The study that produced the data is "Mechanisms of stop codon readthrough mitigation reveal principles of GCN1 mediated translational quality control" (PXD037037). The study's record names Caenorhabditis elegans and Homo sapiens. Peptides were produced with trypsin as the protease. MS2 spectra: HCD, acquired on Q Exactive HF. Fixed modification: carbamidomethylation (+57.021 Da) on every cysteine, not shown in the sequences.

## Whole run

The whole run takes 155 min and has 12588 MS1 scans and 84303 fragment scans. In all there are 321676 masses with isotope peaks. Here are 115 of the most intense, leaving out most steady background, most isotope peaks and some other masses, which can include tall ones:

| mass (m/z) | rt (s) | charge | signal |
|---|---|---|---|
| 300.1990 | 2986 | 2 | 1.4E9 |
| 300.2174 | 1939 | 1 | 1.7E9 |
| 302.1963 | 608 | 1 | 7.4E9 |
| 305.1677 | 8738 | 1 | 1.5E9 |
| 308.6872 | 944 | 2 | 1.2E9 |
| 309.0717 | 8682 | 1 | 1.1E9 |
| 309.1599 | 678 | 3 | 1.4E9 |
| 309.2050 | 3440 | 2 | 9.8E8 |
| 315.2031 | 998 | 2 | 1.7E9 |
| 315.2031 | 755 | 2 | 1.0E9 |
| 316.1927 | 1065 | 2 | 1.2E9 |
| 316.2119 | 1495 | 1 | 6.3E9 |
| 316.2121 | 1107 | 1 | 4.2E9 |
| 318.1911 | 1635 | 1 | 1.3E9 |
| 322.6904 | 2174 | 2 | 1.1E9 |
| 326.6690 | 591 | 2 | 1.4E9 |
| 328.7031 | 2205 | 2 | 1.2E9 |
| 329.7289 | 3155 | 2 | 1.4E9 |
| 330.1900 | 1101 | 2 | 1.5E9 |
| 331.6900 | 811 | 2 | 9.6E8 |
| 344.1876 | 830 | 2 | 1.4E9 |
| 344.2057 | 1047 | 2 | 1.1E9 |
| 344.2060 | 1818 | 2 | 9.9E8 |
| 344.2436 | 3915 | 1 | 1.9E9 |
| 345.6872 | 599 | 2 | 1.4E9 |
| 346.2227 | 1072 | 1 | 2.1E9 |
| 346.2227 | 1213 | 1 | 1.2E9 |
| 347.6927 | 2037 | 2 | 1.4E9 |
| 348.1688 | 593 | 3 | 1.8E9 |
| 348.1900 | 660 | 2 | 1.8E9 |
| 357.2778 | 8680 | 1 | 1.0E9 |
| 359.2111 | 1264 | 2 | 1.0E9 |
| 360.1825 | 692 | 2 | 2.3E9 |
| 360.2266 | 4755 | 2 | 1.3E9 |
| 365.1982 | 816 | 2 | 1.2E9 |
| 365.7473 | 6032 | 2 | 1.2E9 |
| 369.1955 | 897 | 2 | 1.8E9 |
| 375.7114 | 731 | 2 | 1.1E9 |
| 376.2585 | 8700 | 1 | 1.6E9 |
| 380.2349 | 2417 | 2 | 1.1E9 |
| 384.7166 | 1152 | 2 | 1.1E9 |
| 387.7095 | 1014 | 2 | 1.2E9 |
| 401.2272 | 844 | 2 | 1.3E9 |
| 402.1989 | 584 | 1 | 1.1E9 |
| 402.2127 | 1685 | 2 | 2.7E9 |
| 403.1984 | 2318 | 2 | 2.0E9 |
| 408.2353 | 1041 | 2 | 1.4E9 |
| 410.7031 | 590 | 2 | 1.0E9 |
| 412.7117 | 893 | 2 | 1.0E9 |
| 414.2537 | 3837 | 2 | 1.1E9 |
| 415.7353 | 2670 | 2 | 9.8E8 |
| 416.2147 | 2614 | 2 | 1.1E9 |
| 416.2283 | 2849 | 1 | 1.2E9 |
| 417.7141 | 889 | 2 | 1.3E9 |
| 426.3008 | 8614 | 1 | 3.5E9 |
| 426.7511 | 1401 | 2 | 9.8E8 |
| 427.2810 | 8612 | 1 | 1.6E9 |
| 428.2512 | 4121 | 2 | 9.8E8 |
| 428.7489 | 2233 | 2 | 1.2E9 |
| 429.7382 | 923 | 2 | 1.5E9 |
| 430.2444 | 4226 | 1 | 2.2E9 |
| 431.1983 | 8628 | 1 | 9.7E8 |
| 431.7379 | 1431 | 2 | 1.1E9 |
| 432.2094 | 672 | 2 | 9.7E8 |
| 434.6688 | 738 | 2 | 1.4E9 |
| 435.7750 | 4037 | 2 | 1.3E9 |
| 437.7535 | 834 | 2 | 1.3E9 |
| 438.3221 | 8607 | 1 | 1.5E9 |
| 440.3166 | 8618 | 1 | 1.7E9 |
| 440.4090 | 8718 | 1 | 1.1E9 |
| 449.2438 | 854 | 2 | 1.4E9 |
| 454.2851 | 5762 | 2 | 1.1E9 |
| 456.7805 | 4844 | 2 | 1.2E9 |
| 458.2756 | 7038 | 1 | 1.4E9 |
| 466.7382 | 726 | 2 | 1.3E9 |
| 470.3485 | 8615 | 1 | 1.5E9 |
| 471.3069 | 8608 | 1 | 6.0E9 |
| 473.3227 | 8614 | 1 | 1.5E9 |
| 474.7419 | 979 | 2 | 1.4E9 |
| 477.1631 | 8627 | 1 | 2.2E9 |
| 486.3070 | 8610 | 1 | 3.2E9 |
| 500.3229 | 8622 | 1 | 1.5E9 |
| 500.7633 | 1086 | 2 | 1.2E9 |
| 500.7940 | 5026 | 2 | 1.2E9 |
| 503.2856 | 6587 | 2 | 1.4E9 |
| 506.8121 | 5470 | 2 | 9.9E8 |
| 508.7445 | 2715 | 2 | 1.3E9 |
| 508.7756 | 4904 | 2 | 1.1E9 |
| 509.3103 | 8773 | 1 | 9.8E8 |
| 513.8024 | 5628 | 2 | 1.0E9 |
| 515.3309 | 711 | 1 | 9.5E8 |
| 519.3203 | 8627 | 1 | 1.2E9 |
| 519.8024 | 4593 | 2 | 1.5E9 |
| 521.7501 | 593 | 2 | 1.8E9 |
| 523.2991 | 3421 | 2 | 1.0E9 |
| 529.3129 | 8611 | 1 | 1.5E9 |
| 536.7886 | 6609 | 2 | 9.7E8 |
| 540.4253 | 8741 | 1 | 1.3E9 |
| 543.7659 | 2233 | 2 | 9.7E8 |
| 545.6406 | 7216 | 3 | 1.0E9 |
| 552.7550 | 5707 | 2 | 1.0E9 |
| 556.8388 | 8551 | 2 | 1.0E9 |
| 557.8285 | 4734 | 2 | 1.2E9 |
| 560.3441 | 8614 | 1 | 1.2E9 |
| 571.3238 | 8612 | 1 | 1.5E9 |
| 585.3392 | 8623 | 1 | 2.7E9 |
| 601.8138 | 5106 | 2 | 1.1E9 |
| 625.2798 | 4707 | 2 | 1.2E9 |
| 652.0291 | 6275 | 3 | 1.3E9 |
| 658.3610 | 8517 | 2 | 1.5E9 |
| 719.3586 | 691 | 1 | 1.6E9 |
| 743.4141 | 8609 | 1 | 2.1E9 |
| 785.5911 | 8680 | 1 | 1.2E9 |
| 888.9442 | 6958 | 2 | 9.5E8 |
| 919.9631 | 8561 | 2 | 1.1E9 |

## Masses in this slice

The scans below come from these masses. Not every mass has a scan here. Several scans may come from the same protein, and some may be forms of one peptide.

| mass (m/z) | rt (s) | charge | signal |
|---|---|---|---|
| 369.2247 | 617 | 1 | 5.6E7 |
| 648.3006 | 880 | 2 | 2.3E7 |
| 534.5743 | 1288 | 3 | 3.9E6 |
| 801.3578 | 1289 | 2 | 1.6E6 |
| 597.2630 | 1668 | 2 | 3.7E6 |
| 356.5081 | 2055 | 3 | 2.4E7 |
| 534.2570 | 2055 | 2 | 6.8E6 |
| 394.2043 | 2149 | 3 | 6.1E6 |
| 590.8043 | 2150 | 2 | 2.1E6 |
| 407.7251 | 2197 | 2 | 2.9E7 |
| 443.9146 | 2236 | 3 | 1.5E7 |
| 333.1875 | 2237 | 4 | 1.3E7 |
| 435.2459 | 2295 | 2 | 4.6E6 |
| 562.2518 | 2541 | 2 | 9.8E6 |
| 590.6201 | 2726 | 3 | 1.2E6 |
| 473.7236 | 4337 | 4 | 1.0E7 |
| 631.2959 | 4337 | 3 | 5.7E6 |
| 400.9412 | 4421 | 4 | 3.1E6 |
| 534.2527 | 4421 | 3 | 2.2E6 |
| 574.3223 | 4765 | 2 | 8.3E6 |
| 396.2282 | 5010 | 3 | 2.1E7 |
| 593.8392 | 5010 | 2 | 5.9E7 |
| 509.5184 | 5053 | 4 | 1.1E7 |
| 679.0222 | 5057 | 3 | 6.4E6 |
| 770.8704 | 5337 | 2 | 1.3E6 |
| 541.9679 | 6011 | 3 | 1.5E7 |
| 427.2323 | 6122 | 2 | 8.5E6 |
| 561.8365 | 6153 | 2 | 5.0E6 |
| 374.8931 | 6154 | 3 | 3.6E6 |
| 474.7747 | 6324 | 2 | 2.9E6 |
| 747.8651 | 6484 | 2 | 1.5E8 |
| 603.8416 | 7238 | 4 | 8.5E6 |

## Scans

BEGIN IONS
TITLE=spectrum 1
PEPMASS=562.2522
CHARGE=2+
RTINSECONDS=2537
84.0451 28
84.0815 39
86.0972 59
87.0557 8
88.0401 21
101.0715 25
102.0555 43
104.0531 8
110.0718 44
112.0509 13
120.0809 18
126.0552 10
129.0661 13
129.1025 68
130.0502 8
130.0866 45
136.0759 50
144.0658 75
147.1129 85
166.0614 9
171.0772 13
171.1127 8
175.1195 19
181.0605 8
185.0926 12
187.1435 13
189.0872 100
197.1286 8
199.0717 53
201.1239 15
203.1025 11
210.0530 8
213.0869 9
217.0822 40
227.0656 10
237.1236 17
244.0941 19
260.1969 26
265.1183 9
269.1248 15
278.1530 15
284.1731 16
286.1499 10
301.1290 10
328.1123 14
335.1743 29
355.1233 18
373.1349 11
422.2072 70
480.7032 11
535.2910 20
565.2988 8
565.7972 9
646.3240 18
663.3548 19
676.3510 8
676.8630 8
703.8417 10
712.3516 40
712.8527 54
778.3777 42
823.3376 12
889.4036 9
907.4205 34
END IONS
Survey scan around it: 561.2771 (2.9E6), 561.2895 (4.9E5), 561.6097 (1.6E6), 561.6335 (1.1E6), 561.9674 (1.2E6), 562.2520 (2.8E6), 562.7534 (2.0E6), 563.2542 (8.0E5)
Fragment annotation:
84.05	imm E-H2O
84.08	imm K-NH3
86.10	imm L/I
88.04	a1
101.07	imm Q
102.06	imm E
104.05	imm M
129.10	y1-H2O
130.09	y1-NH3
147.11	y1
189.09	a2
199.07	b2-H2O
201.12	int. IS
217.08	b2
244.09	int. DQ
278.15	y2
328.11	b3-H2O
335.17	y3
355.12	int. EDQ-H2O
373.13	int. EDQ
422.21	y4
535.29	y5
646.32	y6-NH3
663.35	y6
778.38	y7
889.40	y8-H2O
907.42	y8
Best candidate: DTEDQISGMK (99%)
From: Probable V-type proton ATPase subunit G (vha-10, P91303)

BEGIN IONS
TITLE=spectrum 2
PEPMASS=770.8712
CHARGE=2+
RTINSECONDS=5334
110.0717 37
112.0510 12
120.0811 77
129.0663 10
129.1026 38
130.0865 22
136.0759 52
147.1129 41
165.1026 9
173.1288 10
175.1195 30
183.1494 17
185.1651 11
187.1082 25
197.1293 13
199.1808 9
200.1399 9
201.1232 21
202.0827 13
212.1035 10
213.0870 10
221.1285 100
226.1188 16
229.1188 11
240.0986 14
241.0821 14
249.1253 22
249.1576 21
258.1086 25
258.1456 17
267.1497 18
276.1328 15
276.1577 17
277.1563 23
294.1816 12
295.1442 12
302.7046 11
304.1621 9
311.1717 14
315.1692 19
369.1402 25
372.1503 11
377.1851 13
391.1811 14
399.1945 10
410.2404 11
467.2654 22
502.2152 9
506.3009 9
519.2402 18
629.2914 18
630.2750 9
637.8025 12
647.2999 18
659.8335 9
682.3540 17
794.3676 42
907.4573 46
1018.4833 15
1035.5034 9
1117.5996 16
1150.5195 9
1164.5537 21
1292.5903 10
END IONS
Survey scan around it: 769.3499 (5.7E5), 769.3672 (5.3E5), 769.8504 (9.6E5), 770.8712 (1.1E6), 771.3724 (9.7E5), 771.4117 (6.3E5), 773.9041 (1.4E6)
Fragment annotation:
120.08	imm F
129.10	y1-H2O
130.09	y1-NH3
147.11	y1
221.13	a2
240.10	int. QE-H2O
249.13	b2
258.11	int. QE
258.15	y2-H2O
276.13	int. FQ
276.16	y2
372.15	int. QQD
377.19	b3
391.18	y3
502.22	y4-NH3
519.24	y4
629.29	y5-H2O
630.28	y5-NH3
637.80	y10-H2O²⁺
647.30	y5
794.37	y6
907.46	y7
1018.48	y8-NH3
1035.50	y8
1164.55	y9
1292.59	y10
Best candidate: TFQEQLFQQDEK (99%)
From: Queuine tRNA-ribosyltransferase accessory subunit 2 (tgt-2, Q9NEU3)

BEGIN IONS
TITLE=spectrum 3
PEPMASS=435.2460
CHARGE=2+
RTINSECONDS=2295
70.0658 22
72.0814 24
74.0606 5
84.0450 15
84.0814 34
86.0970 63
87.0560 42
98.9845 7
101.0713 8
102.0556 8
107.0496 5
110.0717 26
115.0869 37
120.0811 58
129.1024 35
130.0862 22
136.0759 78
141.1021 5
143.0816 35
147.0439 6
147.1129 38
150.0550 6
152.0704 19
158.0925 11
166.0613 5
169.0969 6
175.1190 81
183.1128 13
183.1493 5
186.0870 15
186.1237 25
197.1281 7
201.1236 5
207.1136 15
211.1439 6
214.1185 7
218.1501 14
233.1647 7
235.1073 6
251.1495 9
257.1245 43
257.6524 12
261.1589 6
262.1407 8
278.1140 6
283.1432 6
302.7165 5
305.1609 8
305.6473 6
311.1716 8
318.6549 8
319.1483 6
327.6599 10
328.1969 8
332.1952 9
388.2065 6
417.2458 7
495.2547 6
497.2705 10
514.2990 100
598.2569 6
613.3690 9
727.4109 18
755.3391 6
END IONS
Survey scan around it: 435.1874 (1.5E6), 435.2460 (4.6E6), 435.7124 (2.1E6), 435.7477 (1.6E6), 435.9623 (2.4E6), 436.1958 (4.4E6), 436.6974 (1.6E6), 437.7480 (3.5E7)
Fragment annotation:
70.07	imm P
72.08	imm V
84.05	imm E-H2O
86.10	imm L/I
87.06	imm N
102.06	imm E
115.09	a2
143.08	b2
158.09	y1-NH3
175.12	y1
183.15	int. PL-CO
186.09	int. AN
186.12	int. NV-CO
197.13	int. VP
211.14	int. PL
214.12	int. NV
257.12	b3
257.65	y4²⁺
311.17	int. NVP
417.25	y3
497.27	y4-NH3
514.30	y4
613.37	y5
727.41	y6
Best candidate: AANVPLER (99%)
From: Large ribosomal subunit protein mL44 (mrpl-44, P34384)

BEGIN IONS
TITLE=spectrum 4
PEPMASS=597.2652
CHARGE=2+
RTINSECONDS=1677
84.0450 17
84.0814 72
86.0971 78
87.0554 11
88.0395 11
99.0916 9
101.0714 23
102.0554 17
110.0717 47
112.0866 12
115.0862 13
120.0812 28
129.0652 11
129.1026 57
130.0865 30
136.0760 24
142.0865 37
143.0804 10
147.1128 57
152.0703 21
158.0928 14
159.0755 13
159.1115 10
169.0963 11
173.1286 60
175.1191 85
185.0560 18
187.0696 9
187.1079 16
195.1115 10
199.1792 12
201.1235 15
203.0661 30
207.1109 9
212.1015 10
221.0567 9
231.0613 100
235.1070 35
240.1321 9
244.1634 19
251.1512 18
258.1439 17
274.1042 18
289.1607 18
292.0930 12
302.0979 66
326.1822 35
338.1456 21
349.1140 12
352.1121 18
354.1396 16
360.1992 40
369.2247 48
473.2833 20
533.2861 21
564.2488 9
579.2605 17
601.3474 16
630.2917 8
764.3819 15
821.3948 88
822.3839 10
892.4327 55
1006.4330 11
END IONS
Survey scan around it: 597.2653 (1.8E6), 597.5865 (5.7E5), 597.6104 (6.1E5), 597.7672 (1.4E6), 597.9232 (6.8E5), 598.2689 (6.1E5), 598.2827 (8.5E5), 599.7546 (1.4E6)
Fragment annotation: -
Best candidate: no reliable match

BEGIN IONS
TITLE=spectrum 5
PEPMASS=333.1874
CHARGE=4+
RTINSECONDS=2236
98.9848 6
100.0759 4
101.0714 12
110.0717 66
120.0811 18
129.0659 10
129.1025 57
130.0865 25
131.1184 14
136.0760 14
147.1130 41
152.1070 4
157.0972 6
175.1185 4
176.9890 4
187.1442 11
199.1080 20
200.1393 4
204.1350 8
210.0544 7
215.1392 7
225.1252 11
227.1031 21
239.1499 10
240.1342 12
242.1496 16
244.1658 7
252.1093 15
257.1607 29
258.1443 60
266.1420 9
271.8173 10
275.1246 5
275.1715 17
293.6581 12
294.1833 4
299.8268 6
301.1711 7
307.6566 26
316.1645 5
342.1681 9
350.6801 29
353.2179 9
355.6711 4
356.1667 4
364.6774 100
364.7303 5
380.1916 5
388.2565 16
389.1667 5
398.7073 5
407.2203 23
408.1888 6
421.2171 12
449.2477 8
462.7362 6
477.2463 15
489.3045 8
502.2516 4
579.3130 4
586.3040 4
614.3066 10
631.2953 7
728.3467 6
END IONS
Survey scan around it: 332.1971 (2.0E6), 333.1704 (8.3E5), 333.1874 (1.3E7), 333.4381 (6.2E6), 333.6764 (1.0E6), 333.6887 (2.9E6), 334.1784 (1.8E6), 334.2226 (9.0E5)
Fragment annotation:
101.07	imm Q
110.07	imm H
129.10	y1-H2O
130.09	y1-NH3
147.11	y1
187.14	int. LT-CO
199.11	a2
215.14	int. LT
227.10	b2
242.15	int. LQ
252.11	int. HN
257.16	y2-H2O
258.14	y2-NH3
275.12	int. HH
275.17	y2
307.66	b5²⁺
355.67	b6-H2O²⁺
356.17	b6-NH3²⁺
364.68	b6²⁺
380.19	int. ELH
388.26	y3
389.17	int. HHN
421.22	b7²⁺
462.74	b8-H2O²⁺
477.25	b4
489.30	y4
502.25	int. LHHN
614.31	b5
728.35	b6
Best candidate: PELHHNLTLQK (99%)
From: Probable V-type proton ATPase subunit G (vha-10, P91303)

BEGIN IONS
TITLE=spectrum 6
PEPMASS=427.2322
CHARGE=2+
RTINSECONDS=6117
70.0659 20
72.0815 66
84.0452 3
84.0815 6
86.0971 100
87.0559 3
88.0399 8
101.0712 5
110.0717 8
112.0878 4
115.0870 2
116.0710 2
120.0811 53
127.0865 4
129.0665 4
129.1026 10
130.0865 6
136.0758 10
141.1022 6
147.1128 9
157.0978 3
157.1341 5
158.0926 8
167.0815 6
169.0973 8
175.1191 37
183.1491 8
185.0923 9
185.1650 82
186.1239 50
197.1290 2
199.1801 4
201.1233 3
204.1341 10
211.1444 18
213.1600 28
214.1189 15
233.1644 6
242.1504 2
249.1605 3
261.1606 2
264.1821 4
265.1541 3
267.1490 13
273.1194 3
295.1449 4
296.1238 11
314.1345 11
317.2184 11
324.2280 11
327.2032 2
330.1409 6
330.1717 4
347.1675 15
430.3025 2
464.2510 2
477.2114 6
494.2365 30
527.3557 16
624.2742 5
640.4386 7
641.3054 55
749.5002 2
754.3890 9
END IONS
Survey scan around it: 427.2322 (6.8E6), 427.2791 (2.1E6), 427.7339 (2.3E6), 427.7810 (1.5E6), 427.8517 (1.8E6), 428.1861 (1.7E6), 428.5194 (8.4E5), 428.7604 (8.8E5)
Fragment annotation:
72.08	imm V
86.10	imm L/I
88.04	imm D
112.09	imm R-NH3
120.08	imm F
158.09	y1-NH3
175.12	y1
185.17	a2
213.16	b2
233.16	int. LF-CO
261.16	int. LF
267.15	int. FF-CO
273.12	y2-NH3
295.14	int. FF
330.14	y3-NH3
347.17	y3
477.21	y4-NH3
494.24	y4
624.27	y5-NH3
641.31	y5
754.39	y6
Best candidate: VLFFGDR (99%)
From: Large ribosomal subunit protein mL44 (mrpl-44, P34384)

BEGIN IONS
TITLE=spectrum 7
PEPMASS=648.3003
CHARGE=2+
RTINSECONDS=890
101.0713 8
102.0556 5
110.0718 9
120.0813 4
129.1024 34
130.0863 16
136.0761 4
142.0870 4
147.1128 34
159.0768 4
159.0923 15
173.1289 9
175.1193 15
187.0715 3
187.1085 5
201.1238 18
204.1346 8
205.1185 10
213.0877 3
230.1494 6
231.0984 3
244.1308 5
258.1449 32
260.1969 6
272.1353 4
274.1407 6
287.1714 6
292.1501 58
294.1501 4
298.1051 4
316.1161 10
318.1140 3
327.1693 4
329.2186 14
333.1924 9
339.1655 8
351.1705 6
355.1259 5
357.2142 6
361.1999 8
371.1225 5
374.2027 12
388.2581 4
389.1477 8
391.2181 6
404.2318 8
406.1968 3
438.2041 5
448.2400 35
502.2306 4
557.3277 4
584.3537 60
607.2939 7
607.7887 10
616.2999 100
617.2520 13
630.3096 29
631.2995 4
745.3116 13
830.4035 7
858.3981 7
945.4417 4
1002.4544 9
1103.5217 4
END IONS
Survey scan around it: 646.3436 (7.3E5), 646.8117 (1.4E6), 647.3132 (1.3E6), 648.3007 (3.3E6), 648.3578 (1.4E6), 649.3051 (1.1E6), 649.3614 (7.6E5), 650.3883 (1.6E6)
Fragment annotation:
101.07	imm Q
102.06	imm E
129.10	y1-H2O
130.09	y1-NH3
147.11	y1
230.15	y2-CH4SO
272.14	b2
287.17	y3-CH4SO
294.15	y2
351.17	y3
374.20	y4-CH4SO
438.20	y4
502.23	b4
616.30	parent-CH4SO²⁺
617.25	b5
745.31	b6
830.40	a7
858.40	b7
945.44	b8
1002.45	b9
Best candidate: RDTEDQISGM[+15.9949]K (99%)
From: Probable V-type proton ATPase subunit G (vha-10, P91303)

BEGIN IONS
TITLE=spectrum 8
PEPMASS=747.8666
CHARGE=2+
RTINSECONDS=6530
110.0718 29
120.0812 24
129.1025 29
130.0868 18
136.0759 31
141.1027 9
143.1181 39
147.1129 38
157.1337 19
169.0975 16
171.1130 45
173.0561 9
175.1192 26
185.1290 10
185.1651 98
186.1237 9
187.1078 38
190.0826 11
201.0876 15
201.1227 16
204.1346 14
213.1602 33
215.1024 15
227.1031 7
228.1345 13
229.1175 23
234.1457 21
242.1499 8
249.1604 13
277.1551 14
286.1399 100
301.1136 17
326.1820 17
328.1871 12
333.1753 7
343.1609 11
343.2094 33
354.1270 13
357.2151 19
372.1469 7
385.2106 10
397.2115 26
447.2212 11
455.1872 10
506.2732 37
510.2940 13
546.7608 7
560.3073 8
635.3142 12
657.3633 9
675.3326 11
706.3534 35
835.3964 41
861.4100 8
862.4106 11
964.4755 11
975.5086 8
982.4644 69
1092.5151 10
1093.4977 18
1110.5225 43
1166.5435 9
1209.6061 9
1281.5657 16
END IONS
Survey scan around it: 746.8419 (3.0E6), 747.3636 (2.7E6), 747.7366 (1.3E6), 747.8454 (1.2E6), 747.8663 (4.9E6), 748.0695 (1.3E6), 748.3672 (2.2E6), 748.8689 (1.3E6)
Fragment annotation:
120.08	imm F
136.08	imm Y
141.10	int. PA-CO
143.12	a2
169.10	int. PA
171.11	b2
175.12	y1
187.11	int. DV-CO
201.09	int. EA
201.12	int. LD-CO
215.10	int. DV
228.13	int. VQ
229.12	int. LD
286.14	b3
326.18	y3-NH3
328.19	int. LDV
343.16	int. DVQ
343.21	y3
357.22	a4
385.21	b4
506.27	y4
546.76	y9-H2O²⁺
635.31	y5
706.35	y6
835.40	y7
982.46	y8
1092.52	y9-H2O
1093.50	y9-NH3
1110.52	y9
Best candidate: GLDVQFEAEYPAR (99%)
From: Ras modification protein ERF4 (CELE_Y57G11C.33, Q9U204)
Another precursor seems to contribute: DGQAM[+15.9949]LWDLNEGK (2+, m/z 746.84): y1 147.11, b2 173.06, y2 204.13, b3 301.11, y3 333.18, y4 447.22, y5 560.31, y6 675.33, y7 861.41

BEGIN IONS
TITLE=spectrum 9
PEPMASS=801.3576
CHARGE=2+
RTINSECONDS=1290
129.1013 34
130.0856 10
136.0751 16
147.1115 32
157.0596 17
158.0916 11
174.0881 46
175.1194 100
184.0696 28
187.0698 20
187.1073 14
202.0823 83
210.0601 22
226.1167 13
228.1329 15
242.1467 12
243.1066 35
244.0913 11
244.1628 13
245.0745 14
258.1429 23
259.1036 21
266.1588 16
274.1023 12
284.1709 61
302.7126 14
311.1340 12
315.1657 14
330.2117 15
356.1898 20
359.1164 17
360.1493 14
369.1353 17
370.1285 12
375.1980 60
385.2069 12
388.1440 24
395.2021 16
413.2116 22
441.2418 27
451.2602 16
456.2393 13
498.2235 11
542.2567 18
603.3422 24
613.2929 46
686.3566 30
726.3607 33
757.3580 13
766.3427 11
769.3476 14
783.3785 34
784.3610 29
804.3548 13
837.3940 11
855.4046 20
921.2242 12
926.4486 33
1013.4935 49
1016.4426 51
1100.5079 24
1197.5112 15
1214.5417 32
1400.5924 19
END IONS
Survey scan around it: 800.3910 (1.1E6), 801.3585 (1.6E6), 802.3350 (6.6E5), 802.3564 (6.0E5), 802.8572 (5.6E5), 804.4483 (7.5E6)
Fragment annotation:
129.10	y1-H2O
130.09	y1-NH3
147.11	y1
174.09	a2
184.07	b2-H2O
202.08	b2
259.10	b3
266.16	y2-H2O
274.10	int. SGE
284.17	y2
360.15	a4
370.13	b4-H2O
385.21	int. AEIA
388.14	b4
395.20	y3-H2O
413.21	y3
542.26	y4
613.29	y5
726.36	y6
837.39	y7-H2O
855.40	y7
926.45	y8
1013.49	y9
1100.51	y10
1197.51	y11-NH3
1214.54	y11
Best candidate: NSGENSSAEIAEEHK (99%)
From: SRF-dependent transcription regulation-associated protein (C03H5.3, O16657)

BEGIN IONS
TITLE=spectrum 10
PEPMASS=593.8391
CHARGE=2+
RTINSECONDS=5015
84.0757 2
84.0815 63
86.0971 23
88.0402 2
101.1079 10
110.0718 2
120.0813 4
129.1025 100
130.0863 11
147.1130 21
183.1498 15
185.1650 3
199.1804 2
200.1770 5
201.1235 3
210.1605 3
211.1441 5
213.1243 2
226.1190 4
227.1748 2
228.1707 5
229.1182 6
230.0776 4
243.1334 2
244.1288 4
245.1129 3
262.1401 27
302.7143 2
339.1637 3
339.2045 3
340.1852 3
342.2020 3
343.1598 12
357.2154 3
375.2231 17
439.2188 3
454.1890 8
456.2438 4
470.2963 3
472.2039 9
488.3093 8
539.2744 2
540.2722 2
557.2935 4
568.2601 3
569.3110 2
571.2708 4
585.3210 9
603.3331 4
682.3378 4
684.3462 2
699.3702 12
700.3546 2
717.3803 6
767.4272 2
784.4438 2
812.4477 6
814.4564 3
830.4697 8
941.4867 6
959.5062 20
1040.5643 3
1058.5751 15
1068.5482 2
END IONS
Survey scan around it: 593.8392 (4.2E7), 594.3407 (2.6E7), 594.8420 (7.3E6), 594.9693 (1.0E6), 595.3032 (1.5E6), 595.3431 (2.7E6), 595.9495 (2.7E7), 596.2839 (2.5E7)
Fragment annotation:
84.08	imm K-NH3
86.10	imm L/I
88.04	imm D
101.11	a1
129.10	y1-H2O
130.09	y1-NH3
147.11	y1
199.18	int. IL-CO
200.18	a2
201.12	int. VE-CO
210.16	b2-H2O
211.14	b2-NH3
227.17	int. IL
228.17	b2
229.12	int. VE
230.08	int. ND
243.13	int. EL
244.13	y2-H2O
245.11	y2-NH3
262.14	y2
339.20	b3-H2O
340.19	b3-NH3
342.20	int. VEL
343.16	int. LND
357.22	b3
375.22	y3
456.24	int. VELN
470.30	b4
472.20	int. ELND
488.31	y4
585.32	parent-NH3²⁺
603.33	y5
682.34	b6-NH3
699.37	b6
700.35	y6-NH3
717.38	y6
812.45	b7
830.47	y7
941.49	y8-H2O
959.51	y8
1040.56	b9
1058.58	y9
Best candidate: KVELNDILDK (99%)
From: NADH dehydrogenase [ubiquinone] iron-sulfur protein 4, mitochondrial (lpd-5, Q9N4L8)

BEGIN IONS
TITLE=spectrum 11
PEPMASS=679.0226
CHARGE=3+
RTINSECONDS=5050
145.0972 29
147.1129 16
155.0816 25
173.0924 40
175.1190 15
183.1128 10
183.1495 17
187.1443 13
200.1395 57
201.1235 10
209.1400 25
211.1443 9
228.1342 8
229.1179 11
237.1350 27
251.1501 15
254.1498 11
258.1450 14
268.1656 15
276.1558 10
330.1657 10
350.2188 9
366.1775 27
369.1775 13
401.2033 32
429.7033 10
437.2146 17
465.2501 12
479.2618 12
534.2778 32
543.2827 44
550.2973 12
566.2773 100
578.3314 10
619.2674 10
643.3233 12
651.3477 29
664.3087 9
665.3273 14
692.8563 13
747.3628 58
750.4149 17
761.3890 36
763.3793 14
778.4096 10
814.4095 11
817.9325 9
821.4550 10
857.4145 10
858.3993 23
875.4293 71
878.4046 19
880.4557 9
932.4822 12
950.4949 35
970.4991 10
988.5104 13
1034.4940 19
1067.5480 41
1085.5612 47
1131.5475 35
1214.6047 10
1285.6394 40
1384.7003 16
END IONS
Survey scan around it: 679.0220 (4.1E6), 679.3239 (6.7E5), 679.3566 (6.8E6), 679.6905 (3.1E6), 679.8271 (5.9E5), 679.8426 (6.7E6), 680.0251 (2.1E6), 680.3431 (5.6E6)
Fragment annotation:
145.10	a2
147.11	y1
155.08	b2-H2O
173.09	b2
183.15	int. PL-CO
201.12	int. ID-CO
209.14	int. HV-CO
211.14	int. PL
229.12	int. ID
237.14	int. HV
251.15	int. IH
258.15	y2-H2O
268.17	b3-H2O
276.16	y2
330.17	int. TID
350.22	int. IHV
366.18	int. DIH
401.20	b4
429.70	y7-NH3²⁺
437.21	int. HVAE
479.26	int. IDIH
534.28	y9-H2O²⁺
543.28	y9²⁺
643.32	y11²⁺
651.35	b6
692.86	y12²⁺
747.36	y6
750.41	b7
761.39	y13²⁺
817.93	y14²⁺
821.46	b8
857.41	y7-H2O
858.40	y7-NH3
875.43	y7
880.46	b16²⁺
932.48	b9-H2O
950.49	b9
970.50	y8-H2O
988.51	y8
1067.55	y9-H2O
1085.56	y9
1214.60	y10
1285.64	y11
1384.70	y12
Best candidate: ATIDIHVAEPLQGEREEK (99%)
From: Ig-like domain-containing protein (wrk-1, Q5WRR1)

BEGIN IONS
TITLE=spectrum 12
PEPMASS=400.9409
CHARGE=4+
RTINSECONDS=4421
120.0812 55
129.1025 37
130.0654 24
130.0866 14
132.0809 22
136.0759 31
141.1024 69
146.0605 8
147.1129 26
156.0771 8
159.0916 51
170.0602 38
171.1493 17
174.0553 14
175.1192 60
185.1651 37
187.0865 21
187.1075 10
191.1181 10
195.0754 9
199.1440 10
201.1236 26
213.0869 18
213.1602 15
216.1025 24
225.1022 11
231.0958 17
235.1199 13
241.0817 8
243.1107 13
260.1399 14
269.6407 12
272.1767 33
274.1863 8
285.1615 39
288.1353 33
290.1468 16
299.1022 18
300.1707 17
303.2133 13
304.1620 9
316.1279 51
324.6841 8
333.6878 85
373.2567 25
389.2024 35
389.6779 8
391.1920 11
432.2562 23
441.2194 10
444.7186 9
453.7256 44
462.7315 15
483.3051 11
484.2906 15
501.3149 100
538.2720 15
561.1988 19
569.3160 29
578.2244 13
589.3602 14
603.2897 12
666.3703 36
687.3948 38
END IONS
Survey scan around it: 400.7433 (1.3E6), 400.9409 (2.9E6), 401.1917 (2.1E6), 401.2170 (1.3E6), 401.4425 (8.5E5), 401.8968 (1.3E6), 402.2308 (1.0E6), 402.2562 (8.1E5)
Fragment annotation:
120.08	imm F
129.10	y1-H2O
130.09	y1-NH3
147.11	y1
159.09	imm W
285.16	y4²⁺
288.14	a2
303.21	y2
316.13	b2
324.68	y5-H2O²⁺
333.69	y5²⁺
389.20	y6-H2O²⁺
432.26	y3
453.73	y7-H2O²⁺
462.73	y7²⁺
569.32	y4
578.22	b4
666.37	y5
Best candidate: WEFDVEEPHERK (99%)
From: NADH dehydrogenase [ubiquinone] iron-sulfur protein 4, mitochondrial (lpd-5, Q9N4L8)

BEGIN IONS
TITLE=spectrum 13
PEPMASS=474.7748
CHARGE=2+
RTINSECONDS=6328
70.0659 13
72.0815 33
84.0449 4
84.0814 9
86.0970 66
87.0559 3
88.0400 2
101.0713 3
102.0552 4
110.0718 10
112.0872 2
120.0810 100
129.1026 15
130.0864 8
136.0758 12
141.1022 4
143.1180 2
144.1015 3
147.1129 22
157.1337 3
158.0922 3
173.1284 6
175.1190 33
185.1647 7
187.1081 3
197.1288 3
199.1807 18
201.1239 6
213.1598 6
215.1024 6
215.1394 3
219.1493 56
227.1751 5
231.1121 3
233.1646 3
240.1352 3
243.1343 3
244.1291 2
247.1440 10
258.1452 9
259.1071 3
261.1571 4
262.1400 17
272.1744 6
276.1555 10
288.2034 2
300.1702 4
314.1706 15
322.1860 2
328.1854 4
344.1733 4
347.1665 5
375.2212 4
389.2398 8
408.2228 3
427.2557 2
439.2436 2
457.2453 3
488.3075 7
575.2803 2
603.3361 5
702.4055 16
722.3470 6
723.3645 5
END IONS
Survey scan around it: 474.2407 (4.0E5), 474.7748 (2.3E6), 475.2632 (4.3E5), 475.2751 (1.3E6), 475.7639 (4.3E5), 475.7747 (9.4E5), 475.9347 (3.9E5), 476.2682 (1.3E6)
Fragment annotation:
72.08	imm V
84.04	imm E-H2O
84.08	imm K-NH3
86.10	imm L/I
88.04	imm D
102.06	imm E
120.08	imm F
129.10	y1-H2O
130.09	y1-NH3
147.11	y1
185.16	int. VL-CO
187.11	int. VD-CO
213.16	int. VL
215.10	int. VD
215.14	int. LE-CO
219.15	a2
243.13	int. LE
247.14	b2
258.15	y2-H2O
276.16	y2
314.17	int. VVD
328.19	int. DVL
389.24	y3
427.26	int. VDVL
488.31	y4
603.34	y5
702.41	y6
Best candidate: FVVDVLEK (99%)
From: 3'-5' exonuclease domain-containing protein (CELE_Y57A10A.13, Q9NA69)

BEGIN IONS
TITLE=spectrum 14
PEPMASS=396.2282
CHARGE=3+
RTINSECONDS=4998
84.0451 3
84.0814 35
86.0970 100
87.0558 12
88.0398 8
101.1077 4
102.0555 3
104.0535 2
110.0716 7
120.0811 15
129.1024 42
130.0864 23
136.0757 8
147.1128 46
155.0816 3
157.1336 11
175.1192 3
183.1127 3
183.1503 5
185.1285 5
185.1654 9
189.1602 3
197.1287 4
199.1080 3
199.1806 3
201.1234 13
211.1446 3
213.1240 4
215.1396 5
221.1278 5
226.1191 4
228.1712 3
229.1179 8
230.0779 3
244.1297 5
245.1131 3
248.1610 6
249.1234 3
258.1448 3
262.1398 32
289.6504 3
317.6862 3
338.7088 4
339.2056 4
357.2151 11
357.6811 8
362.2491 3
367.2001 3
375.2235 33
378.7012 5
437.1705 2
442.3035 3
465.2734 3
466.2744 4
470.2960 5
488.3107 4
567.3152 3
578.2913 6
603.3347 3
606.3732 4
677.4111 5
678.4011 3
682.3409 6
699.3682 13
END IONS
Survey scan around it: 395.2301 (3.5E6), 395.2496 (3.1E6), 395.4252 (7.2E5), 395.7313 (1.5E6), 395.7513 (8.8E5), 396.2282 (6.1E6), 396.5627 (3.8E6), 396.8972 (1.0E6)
Same neutral mass as scan 10, at another charge and at about the same time. Recurring here: scan 10's b3, b4, b6, y1, y2, y3, y4 and y5.
Fragment annotation:
84.05	imm E-H2O
84.08	imm K-NH3
86.10	imm L/I
87.06	imm N
88.04	imm D
101.11	a1
102.06	imm E
129.10	y1-H2O
130.09	y1-NH3
147.11	y1
201.12	int. VE-CO
211.14	b2-NH3
228.17	b2
229.12	int. VE
230.08	int. ND
244.13	y2-H2O
245.11	y2-NH3
262.14	y2
339.21	b3-H2O
357.22	b3
375.22	y3
442.30	a4
470.30	b4
488.31	y4
567.32	b5-NH3
603.33	y5
682.34	b6-NH3
699.37	b6
Best candidate: KVELNDILDK (99%)
From: NADH dehydrogenase [ubiquinone] iron-sulfur protein 4, mitochondrial (lpd-5, Q9N4L8)

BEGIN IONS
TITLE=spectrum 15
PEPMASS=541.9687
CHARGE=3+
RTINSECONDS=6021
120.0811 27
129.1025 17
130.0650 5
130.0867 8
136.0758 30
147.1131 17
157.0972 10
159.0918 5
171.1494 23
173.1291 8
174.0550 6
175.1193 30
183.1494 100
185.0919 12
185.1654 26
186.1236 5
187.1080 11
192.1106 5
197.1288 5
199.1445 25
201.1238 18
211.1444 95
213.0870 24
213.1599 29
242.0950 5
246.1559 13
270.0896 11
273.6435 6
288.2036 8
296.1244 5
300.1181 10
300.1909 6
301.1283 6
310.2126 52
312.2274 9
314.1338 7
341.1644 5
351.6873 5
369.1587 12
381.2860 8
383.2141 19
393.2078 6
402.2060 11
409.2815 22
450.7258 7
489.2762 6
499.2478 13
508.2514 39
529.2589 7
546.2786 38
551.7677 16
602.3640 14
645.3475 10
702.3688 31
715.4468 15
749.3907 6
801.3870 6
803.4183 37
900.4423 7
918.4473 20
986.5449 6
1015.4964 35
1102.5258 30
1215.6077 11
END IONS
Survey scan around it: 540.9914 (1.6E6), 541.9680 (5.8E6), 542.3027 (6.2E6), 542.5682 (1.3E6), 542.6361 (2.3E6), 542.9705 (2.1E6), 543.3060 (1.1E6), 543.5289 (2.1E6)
Fragment annotation:
129.10	int. GV-CO
136.08	imm Y
157.10	int. GV
171.15	int. VV-CO
173.13	int. IS-CO
175.12	y1
183.15	a2
185.09	int. SP
185.17	int. LV-CO
192.11	y3²⁺
199.14	int. VV
201.12	int. IS
211.14	b2
213.09	int. PD
213.16	int. LV
246.16	y2
273.64	y4²⁺
296.12	int. PDT-H2O
300.12	int. SPD
300.19	int. VIS
301.13	int. YH
310.21	b3
312.23	int. LVV
314.13	int. PDT
351.69	y6²⁺
381.29	a4
383.21	y3
393.21	y7-H2O²⁺
409.28	b4
499.25	y9-H2O²⁺
508.25	y9²⁺
546.28	y4
551.77	y10²⁺
645.35	y5
702.37	y6
803.42	y7
918.45	y8
1015.50	y9
1102.53	y10
1215.61	y11
Best candidate: PLVVISPDTGVYHAR (99%)
From: Ig-like domain-containing protein (wrk-1, Q5WRR1)

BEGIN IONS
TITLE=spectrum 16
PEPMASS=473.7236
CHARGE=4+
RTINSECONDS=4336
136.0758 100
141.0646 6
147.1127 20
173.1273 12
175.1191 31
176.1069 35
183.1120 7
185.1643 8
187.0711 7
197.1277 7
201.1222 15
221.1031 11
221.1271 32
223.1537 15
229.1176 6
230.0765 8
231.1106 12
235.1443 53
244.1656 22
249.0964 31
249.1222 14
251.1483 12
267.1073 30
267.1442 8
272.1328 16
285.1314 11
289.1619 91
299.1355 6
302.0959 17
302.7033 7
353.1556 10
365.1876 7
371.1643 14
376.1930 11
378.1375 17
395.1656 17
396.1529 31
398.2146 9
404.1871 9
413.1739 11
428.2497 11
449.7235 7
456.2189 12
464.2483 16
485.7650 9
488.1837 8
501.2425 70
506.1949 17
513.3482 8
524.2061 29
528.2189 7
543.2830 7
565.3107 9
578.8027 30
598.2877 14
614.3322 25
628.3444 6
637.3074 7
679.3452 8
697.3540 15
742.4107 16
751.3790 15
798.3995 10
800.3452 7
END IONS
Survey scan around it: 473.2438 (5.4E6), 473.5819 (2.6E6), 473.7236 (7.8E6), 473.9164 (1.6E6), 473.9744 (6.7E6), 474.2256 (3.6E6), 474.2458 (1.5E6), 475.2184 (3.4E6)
Fragment annotation:
175.12	y1
249.10	b2-H2O
267.11	b2
272.13	y2-NH3
289.16	y2
376.19	y6²⁺
378.14	b3-H2O
395.17	int. HEQ
396.15	b3
398.21	int. FHI
404.19	y3
449.72	y7²⁺
501.24	y4
506.19	b4-H2O
524.21	b4
528.22	int. DQFH
614.33	y5
751.38	y6
Best candidate: EHEQLNDQFHIPDNR (99%)
From: GH18 domain-containing protein (chil-10, Q18607)

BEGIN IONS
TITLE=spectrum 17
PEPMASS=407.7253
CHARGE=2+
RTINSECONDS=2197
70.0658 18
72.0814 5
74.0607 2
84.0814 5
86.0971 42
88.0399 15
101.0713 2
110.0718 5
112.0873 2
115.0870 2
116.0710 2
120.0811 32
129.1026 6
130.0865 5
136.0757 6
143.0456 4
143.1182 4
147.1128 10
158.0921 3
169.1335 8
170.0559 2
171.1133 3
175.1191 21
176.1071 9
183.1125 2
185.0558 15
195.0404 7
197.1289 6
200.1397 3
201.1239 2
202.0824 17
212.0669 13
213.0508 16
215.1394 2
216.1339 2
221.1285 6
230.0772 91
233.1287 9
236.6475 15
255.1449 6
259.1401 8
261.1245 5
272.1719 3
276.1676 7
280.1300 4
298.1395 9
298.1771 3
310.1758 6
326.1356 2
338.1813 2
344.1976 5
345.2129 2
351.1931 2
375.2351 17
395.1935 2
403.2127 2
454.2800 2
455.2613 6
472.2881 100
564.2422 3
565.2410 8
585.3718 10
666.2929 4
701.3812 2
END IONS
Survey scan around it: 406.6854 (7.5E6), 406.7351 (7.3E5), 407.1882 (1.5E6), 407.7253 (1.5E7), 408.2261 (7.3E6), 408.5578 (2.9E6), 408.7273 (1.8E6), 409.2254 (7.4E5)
Fragment annotation:
70.07	imm P
72.08	imm V
74.06	imm T
86.10	imm L/I
88.04	a1
112.09	imm R-NH3
158.09	y1-NH3
169.13	int. PV-CO
175.12	y1
183.11	int. VT-H2O
197.13	int. PV
201.12	int. VT
202.08	a2
212.07	b2-H2O
213.05	b2-NH3
230.08	b2
236.65	y4²⁺
259.14	y2-NH3
276.17	y2
298.18	int. PVT
326.14	b3-NH3
375.24	y3
454.28	y4-H2O
455.26	y4-NH3
472.29	y4
585.37	y5
Best candidate: DNLPVTR (90%)
From: NADH dehydrogenase [ubiquinone] iron-sulfur protein 4, mitochondrial (lpd-5, Q9N4L8)

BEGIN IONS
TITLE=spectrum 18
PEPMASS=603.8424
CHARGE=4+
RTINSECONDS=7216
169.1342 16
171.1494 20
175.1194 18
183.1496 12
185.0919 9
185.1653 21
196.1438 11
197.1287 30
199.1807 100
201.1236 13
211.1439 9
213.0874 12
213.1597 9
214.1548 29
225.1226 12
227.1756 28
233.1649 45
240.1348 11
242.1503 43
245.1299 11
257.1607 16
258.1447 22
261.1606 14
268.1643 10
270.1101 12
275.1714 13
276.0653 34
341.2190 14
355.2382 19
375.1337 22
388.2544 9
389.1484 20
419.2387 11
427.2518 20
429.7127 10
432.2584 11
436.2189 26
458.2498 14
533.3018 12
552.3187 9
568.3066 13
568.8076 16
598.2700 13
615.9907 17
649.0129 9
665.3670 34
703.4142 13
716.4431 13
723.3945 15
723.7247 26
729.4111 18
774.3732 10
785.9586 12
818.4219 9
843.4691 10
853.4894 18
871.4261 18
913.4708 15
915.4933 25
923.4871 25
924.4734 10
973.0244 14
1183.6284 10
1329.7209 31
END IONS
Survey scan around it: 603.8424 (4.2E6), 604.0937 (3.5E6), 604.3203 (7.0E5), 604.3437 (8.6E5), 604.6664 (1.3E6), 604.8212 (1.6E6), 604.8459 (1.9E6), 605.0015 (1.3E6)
Fragment annotation:
199.18	a2
227.18	b2
257.16	y2-H2O
258.14	y2-NH3
275.17	y2
341.22	int. QLV
355.24	b3
375.13	int. VCD
388.25	y3
389.15	int. CDI
427.25	y7²⁺
533.30	b9-H2O²⁺
552.32	y9²⁺
615.99	y15³⁺
649.01	y16³⁺
665.37	y11²⁺
716.44	y6
729.41	y12²⁺
785.96	y13²⁺
843.47	y14²⁺
853.49	y7
923.49	y15²⁺
973.02	y16²⁺
1329.72	y11
Best candidate: LLQLVCDIKPELHHNLTLQK (99%)
From: Probable V-type proton ATPase subunit G (vha-10, P91303)

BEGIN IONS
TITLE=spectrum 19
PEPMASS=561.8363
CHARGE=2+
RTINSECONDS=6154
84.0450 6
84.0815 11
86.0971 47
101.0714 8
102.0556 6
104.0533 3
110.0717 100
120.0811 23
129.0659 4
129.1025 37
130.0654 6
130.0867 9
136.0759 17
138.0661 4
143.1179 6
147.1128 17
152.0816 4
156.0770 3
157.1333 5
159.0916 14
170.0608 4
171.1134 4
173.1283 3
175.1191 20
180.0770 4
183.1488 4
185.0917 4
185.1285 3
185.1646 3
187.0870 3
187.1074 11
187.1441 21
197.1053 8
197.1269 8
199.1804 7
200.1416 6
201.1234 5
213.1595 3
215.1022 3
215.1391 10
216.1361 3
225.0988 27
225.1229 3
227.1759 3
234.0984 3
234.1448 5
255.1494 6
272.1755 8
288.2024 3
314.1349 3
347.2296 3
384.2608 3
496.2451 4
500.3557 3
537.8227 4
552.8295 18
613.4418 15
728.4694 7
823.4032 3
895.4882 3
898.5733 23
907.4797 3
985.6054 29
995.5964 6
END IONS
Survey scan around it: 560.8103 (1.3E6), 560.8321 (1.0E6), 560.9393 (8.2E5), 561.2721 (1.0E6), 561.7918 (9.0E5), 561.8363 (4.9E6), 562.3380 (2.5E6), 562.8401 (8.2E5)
Fragment annotation:
86.10	imm L/I
110.07	imm H
143.12	int. GI-CO
171.11	int. GI
175.12	y1
185.16	int. IV-CO
197.11	a2
199.18	int. LI-CO
213.16	int. IV
225.10	b2
227.18	int. LI
288.20	y2
384.26	y3-NH3
500.36	y4
552.83	parent-H2O²⁺
613.44	y5
728.47	y6
898.57	y8
985.61	y9
Best candidate: HSGIDIVLIR (99%)
From: Isocitrate dehydrogenase [NAD] subunit, mitochondrial (idhg-2, Q95YD8)

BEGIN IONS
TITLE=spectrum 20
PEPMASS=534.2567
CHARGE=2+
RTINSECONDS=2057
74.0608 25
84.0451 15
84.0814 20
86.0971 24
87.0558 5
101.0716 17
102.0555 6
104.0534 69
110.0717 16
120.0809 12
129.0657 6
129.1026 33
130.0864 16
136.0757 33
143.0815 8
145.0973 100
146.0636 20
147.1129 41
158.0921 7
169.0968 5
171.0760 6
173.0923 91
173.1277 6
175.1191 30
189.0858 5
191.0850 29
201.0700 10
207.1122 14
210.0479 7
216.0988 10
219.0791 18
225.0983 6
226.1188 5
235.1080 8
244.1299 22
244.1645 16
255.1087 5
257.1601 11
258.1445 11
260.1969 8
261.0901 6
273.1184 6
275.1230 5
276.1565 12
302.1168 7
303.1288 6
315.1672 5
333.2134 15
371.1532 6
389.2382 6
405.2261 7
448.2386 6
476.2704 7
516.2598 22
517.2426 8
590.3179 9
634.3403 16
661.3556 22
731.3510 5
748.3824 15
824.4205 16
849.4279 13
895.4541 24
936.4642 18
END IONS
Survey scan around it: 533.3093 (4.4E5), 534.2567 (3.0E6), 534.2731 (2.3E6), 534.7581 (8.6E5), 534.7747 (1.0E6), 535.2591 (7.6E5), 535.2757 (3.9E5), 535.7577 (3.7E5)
Fragment annotation:
74.06	imm T
84.08	imm K-NH3
87.06	imm N
104.05	imm M
129.10	y1-H2O
130.09	y1-NH3
147.11	y1
191.09	a2
201.07	b2-H2O
219.08	b2
302.12	b3-H2O
303.13	int. STN
315.17	int. TNV
333.21	y3
448.24	y4
634.34	y6
731.35	y7-NH3
748.38	y7
849.43	y8
936.46	y9
Best candidate: MSTNVSDSVK (99%)
From: Probable 3-hydroxyacyl-CoA dehydrogenase B0272.3 (B0272.3, P41938)
Another precursor seems to contribute: TAAYANSIEK (2+, m/z 534.27): b2 173.09, b3 244.13, y2 276.16, y3 389.24, y4 476.27, y5 590.32, y6 661.36, y8 895.45

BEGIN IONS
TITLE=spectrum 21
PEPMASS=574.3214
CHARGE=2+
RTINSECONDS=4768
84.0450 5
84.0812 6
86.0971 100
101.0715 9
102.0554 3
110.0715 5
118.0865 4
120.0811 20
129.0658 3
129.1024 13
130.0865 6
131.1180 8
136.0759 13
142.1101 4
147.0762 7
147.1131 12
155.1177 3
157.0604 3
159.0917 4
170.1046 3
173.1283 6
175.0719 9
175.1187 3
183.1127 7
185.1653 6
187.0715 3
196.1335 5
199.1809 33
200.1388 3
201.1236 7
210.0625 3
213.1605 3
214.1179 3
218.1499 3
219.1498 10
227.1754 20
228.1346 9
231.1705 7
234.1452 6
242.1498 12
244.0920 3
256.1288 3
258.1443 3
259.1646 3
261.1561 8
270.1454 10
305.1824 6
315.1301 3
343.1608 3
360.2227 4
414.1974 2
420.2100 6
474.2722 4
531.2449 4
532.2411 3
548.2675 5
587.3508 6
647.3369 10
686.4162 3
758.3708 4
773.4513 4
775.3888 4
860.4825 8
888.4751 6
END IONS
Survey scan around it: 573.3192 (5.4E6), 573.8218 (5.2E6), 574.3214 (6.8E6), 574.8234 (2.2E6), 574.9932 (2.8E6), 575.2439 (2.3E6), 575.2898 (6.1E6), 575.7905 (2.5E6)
Fragment annotation:
84.08	imm K-NH3
86.10	imm L/I
129.10	y1-H2O
130.09	y1-NH3
147.08	a2
147.11	y1
157.06	b2-H2O
175.07	b2
261.16	y2
270.15	b3-H2O
360.22	y3
474.27	y4
587.35	y5
686.42	y6
773.45	y7
860.48	y8
Best candidate: SSLSSVINVNK (99%)
From: C-type LECtin (clec-222, O62024)

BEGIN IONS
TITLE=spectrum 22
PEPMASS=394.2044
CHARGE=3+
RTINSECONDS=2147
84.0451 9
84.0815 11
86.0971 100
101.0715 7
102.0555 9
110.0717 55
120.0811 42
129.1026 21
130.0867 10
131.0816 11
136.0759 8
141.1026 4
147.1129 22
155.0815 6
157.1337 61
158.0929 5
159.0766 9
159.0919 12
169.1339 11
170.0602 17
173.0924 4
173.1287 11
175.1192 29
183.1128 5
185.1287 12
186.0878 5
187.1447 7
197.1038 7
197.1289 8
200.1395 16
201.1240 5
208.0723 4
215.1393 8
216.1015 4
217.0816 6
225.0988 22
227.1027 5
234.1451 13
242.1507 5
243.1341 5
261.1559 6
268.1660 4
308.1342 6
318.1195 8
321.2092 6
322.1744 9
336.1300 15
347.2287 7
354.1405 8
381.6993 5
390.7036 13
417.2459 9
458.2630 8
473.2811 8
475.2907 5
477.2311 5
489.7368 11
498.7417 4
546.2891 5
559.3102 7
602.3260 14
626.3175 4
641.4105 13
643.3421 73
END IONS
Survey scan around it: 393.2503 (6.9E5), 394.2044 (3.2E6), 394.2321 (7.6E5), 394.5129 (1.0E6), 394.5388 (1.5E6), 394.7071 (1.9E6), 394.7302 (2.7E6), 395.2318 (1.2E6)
Fragment annotation:
84.05	imm E-H2O
86.10	imm L/I
102.06	imm E
110.07	imm H
157.13	a2
158.09	y1-NH3
175.12	y1
185.13	b2
197.10	int. SH-CO
215.14	int. LE-CO
217.08	int. ES
225.10	int. SH
227.10	int. PE
243.13	int. LE
322.17	y5²⁺
336.13	int. ESH-H2O
354.14	int. ESH
381.70	y6-H2O²⁺
390.70	y6²⁺
417.25	y3
489.74	y8-H2O²⁺
498.74	y8²⁺
546.29	y4
626.32	y5-NH3
643.34	y5
Best candidate: ALESHPELER (99%)
From: Ran GTPase-activating protein 2 (ran-2, P34342)

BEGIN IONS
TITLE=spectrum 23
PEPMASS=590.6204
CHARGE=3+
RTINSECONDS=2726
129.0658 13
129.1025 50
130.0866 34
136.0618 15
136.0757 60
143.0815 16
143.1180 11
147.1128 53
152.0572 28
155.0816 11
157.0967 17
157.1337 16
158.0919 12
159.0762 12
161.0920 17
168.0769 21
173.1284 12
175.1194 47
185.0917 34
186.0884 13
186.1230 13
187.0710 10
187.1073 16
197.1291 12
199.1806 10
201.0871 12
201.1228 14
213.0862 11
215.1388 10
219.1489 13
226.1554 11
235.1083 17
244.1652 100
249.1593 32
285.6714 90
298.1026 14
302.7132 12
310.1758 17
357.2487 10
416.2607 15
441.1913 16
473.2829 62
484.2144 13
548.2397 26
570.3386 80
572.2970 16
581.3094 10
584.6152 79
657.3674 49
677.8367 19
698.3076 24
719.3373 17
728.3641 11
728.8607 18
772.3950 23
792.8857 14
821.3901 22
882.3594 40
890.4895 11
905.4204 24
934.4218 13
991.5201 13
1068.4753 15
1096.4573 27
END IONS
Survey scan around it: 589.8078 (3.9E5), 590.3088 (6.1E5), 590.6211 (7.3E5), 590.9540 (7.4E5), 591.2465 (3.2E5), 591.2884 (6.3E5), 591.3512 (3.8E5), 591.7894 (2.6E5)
Fragment annotation:
129.07	int. GA
155.08	int. PG
157.10	int. SP-CO
158.09	a2
159.08	int. GE-CO
168.08	b2-H2O
175.12	y1
185.09	int. SP
186.09	b2
187.07	int. GE
285.67	y6²⁺
298.10	b3-NH3
416.26	y4
441.19	b8-H2O²⁺
473.28	y5
484.21	int. PRDD
548.24	b10-H2O²⁺
570.34	y6
584.62	parent-H2O³⁺
657.37	y7
677.84	y13²⁺
698.31	int. PRDDVD
728.36	y14²⁺
728.86	y14²⁺ 13C
772.40	y8
792.89	y15²⁺
821.39	y16²⁺
882.36	b8-NH3
1096.46	b10-NH3
Best candidate: QGETPRDDVDSPGGAIR (99%)
From: Ras modification protein ERF4 (CELE_Y57G11C.33, Q9U204)

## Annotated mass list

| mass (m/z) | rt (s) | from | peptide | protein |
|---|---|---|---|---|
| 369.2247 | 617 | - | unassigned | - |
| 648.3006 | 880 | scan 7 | RDTEDQISGM[+15.9949]K | vha-10 |
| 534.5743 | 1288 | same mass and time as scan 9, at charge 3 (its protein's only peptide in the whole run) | NSGENSSAEIAEEHK | C03H5.3 (rests on one peptide) |
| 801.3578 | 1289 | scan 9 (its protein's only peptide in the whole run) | NSGENSSAEIAEEHK | C03H5.3 (rests on one peptide) |
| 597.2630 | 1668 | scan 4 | unassigned | - |
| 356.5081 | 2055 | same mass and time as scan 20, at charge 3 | MSTNVSDSVK | B0272.3 |
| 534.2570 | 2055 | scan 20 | MSTNVSDSVK | B0272.3 |
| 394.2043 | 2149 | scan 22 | ALESHPELER | ran-2 |
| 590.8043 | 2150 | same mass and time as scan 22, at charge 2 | ALESHPELER | ran-2 |
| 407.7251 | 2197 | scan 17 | DNLPVTR | lpd-5 |
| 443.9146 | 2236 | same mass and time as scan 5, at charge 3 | PELHHNLTLQK | vha-10 |
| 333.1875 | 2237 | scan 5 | PELHHNLTLQK | vha-10 |
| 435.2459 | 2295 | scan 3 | AANVPLER | mrpl-44 |
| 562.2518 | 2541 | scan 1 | DTEDQISGMK | vha-10 |
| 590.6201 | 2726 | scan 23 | QGETPRDDVDSPGGAIR | Ras modification protein ERF4 (Q9U204) |
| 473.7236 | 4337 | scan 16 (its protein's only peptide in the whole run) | EHEQLNDQFHIPDNR | chil-10 (rests on one peptide) |
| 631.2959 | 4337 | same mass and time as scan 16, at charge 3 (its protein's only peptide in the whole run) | EHEQLNDQFHIPDNR | chil-10 (rests on one peptide) |
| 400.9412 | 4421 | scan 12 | WEFDVEEPHERK | lpd-5 |
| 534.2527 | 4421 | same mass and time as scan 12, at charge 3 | WEFDVEEPHERK | lpd-5 |
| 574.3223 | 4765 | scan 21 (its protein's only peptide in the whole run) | SSLSSVINVNK | clec-222 (rests on one peptide) |
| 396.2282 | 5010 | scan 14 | KVELNDILDK | lpd-5 |
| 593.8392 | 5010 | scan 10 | KVELNDILDK | lpd-5 |
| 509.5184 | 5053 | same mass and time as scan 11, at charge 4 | ATIDIHVAEPLQGEREEK | wrk-1 |
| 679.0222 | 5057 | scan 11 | ATIDIHVAEPLQGEREEK | wrk-1 |
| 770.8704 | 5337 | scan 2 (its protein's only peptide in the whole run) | TFQEQLFQQDEK | tgt-2 (rests on one peptide) |
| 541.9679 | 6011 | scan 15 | PLVVISPDTGVYHAR | wrk-1 |
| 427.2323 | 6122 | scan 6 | VLFFGDR | mrpl-44 |
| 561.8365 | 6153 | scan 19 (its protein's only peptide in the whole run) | HSGIDIVLIR | idhg-2 (rests on one peptide) |
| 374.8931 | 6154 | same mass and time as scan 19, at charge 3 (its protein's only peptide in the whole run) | HSGIDIVLIR | idhg-2 (rests on one peptide) |
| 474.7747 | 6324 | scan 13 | FVVDVLEK | 3'-5' exonuclease domain-containing protein (Q9NA69) |
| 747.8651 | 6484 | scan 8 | GLDVQFEAEYPAR | Ras modification protein ERF4 (Q9U204) |
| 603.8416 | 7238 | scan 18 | LLQLVCDIKPELHHNLTLQK | vha-10 |

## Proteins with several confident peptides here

- Scans 1, 5, 7 and 18: 4 peptides of Probable V-type proton ATPase subunit G (vha-10, P91303). These scans cover residues 75-85 and 99-118 of its 126 residues.
- Scans 3 and 6: 2 peptides of Large ribosomal subunit protein mL44 (mrpl-44, P34384). These scans cover residues 298-312 of its 394 residues.
- Scans 8 and 23: 2 peptides of Ras modification protein ERF4 (CELE_Y57G11C.33, Q9U204). These scans cover residues 49-61 and 159-175 of its 177 residues.
- Scans 10, 12, 14 and 17: 3 peptides of NADH dehydrogenase [ubiquinone] iron-sulfur protein 4, mitochondrial (lpd-5, Q9N4L8). These scans cover residues 25-31, 37-46 and 144-155 of its 176 residues.
- Scans 11 and 15: 2 peptides of Ig-like domain-containing protein (wrk-1, Q5WRR1). These scans cover residues 123-137 and 206-223 of its 452 residues.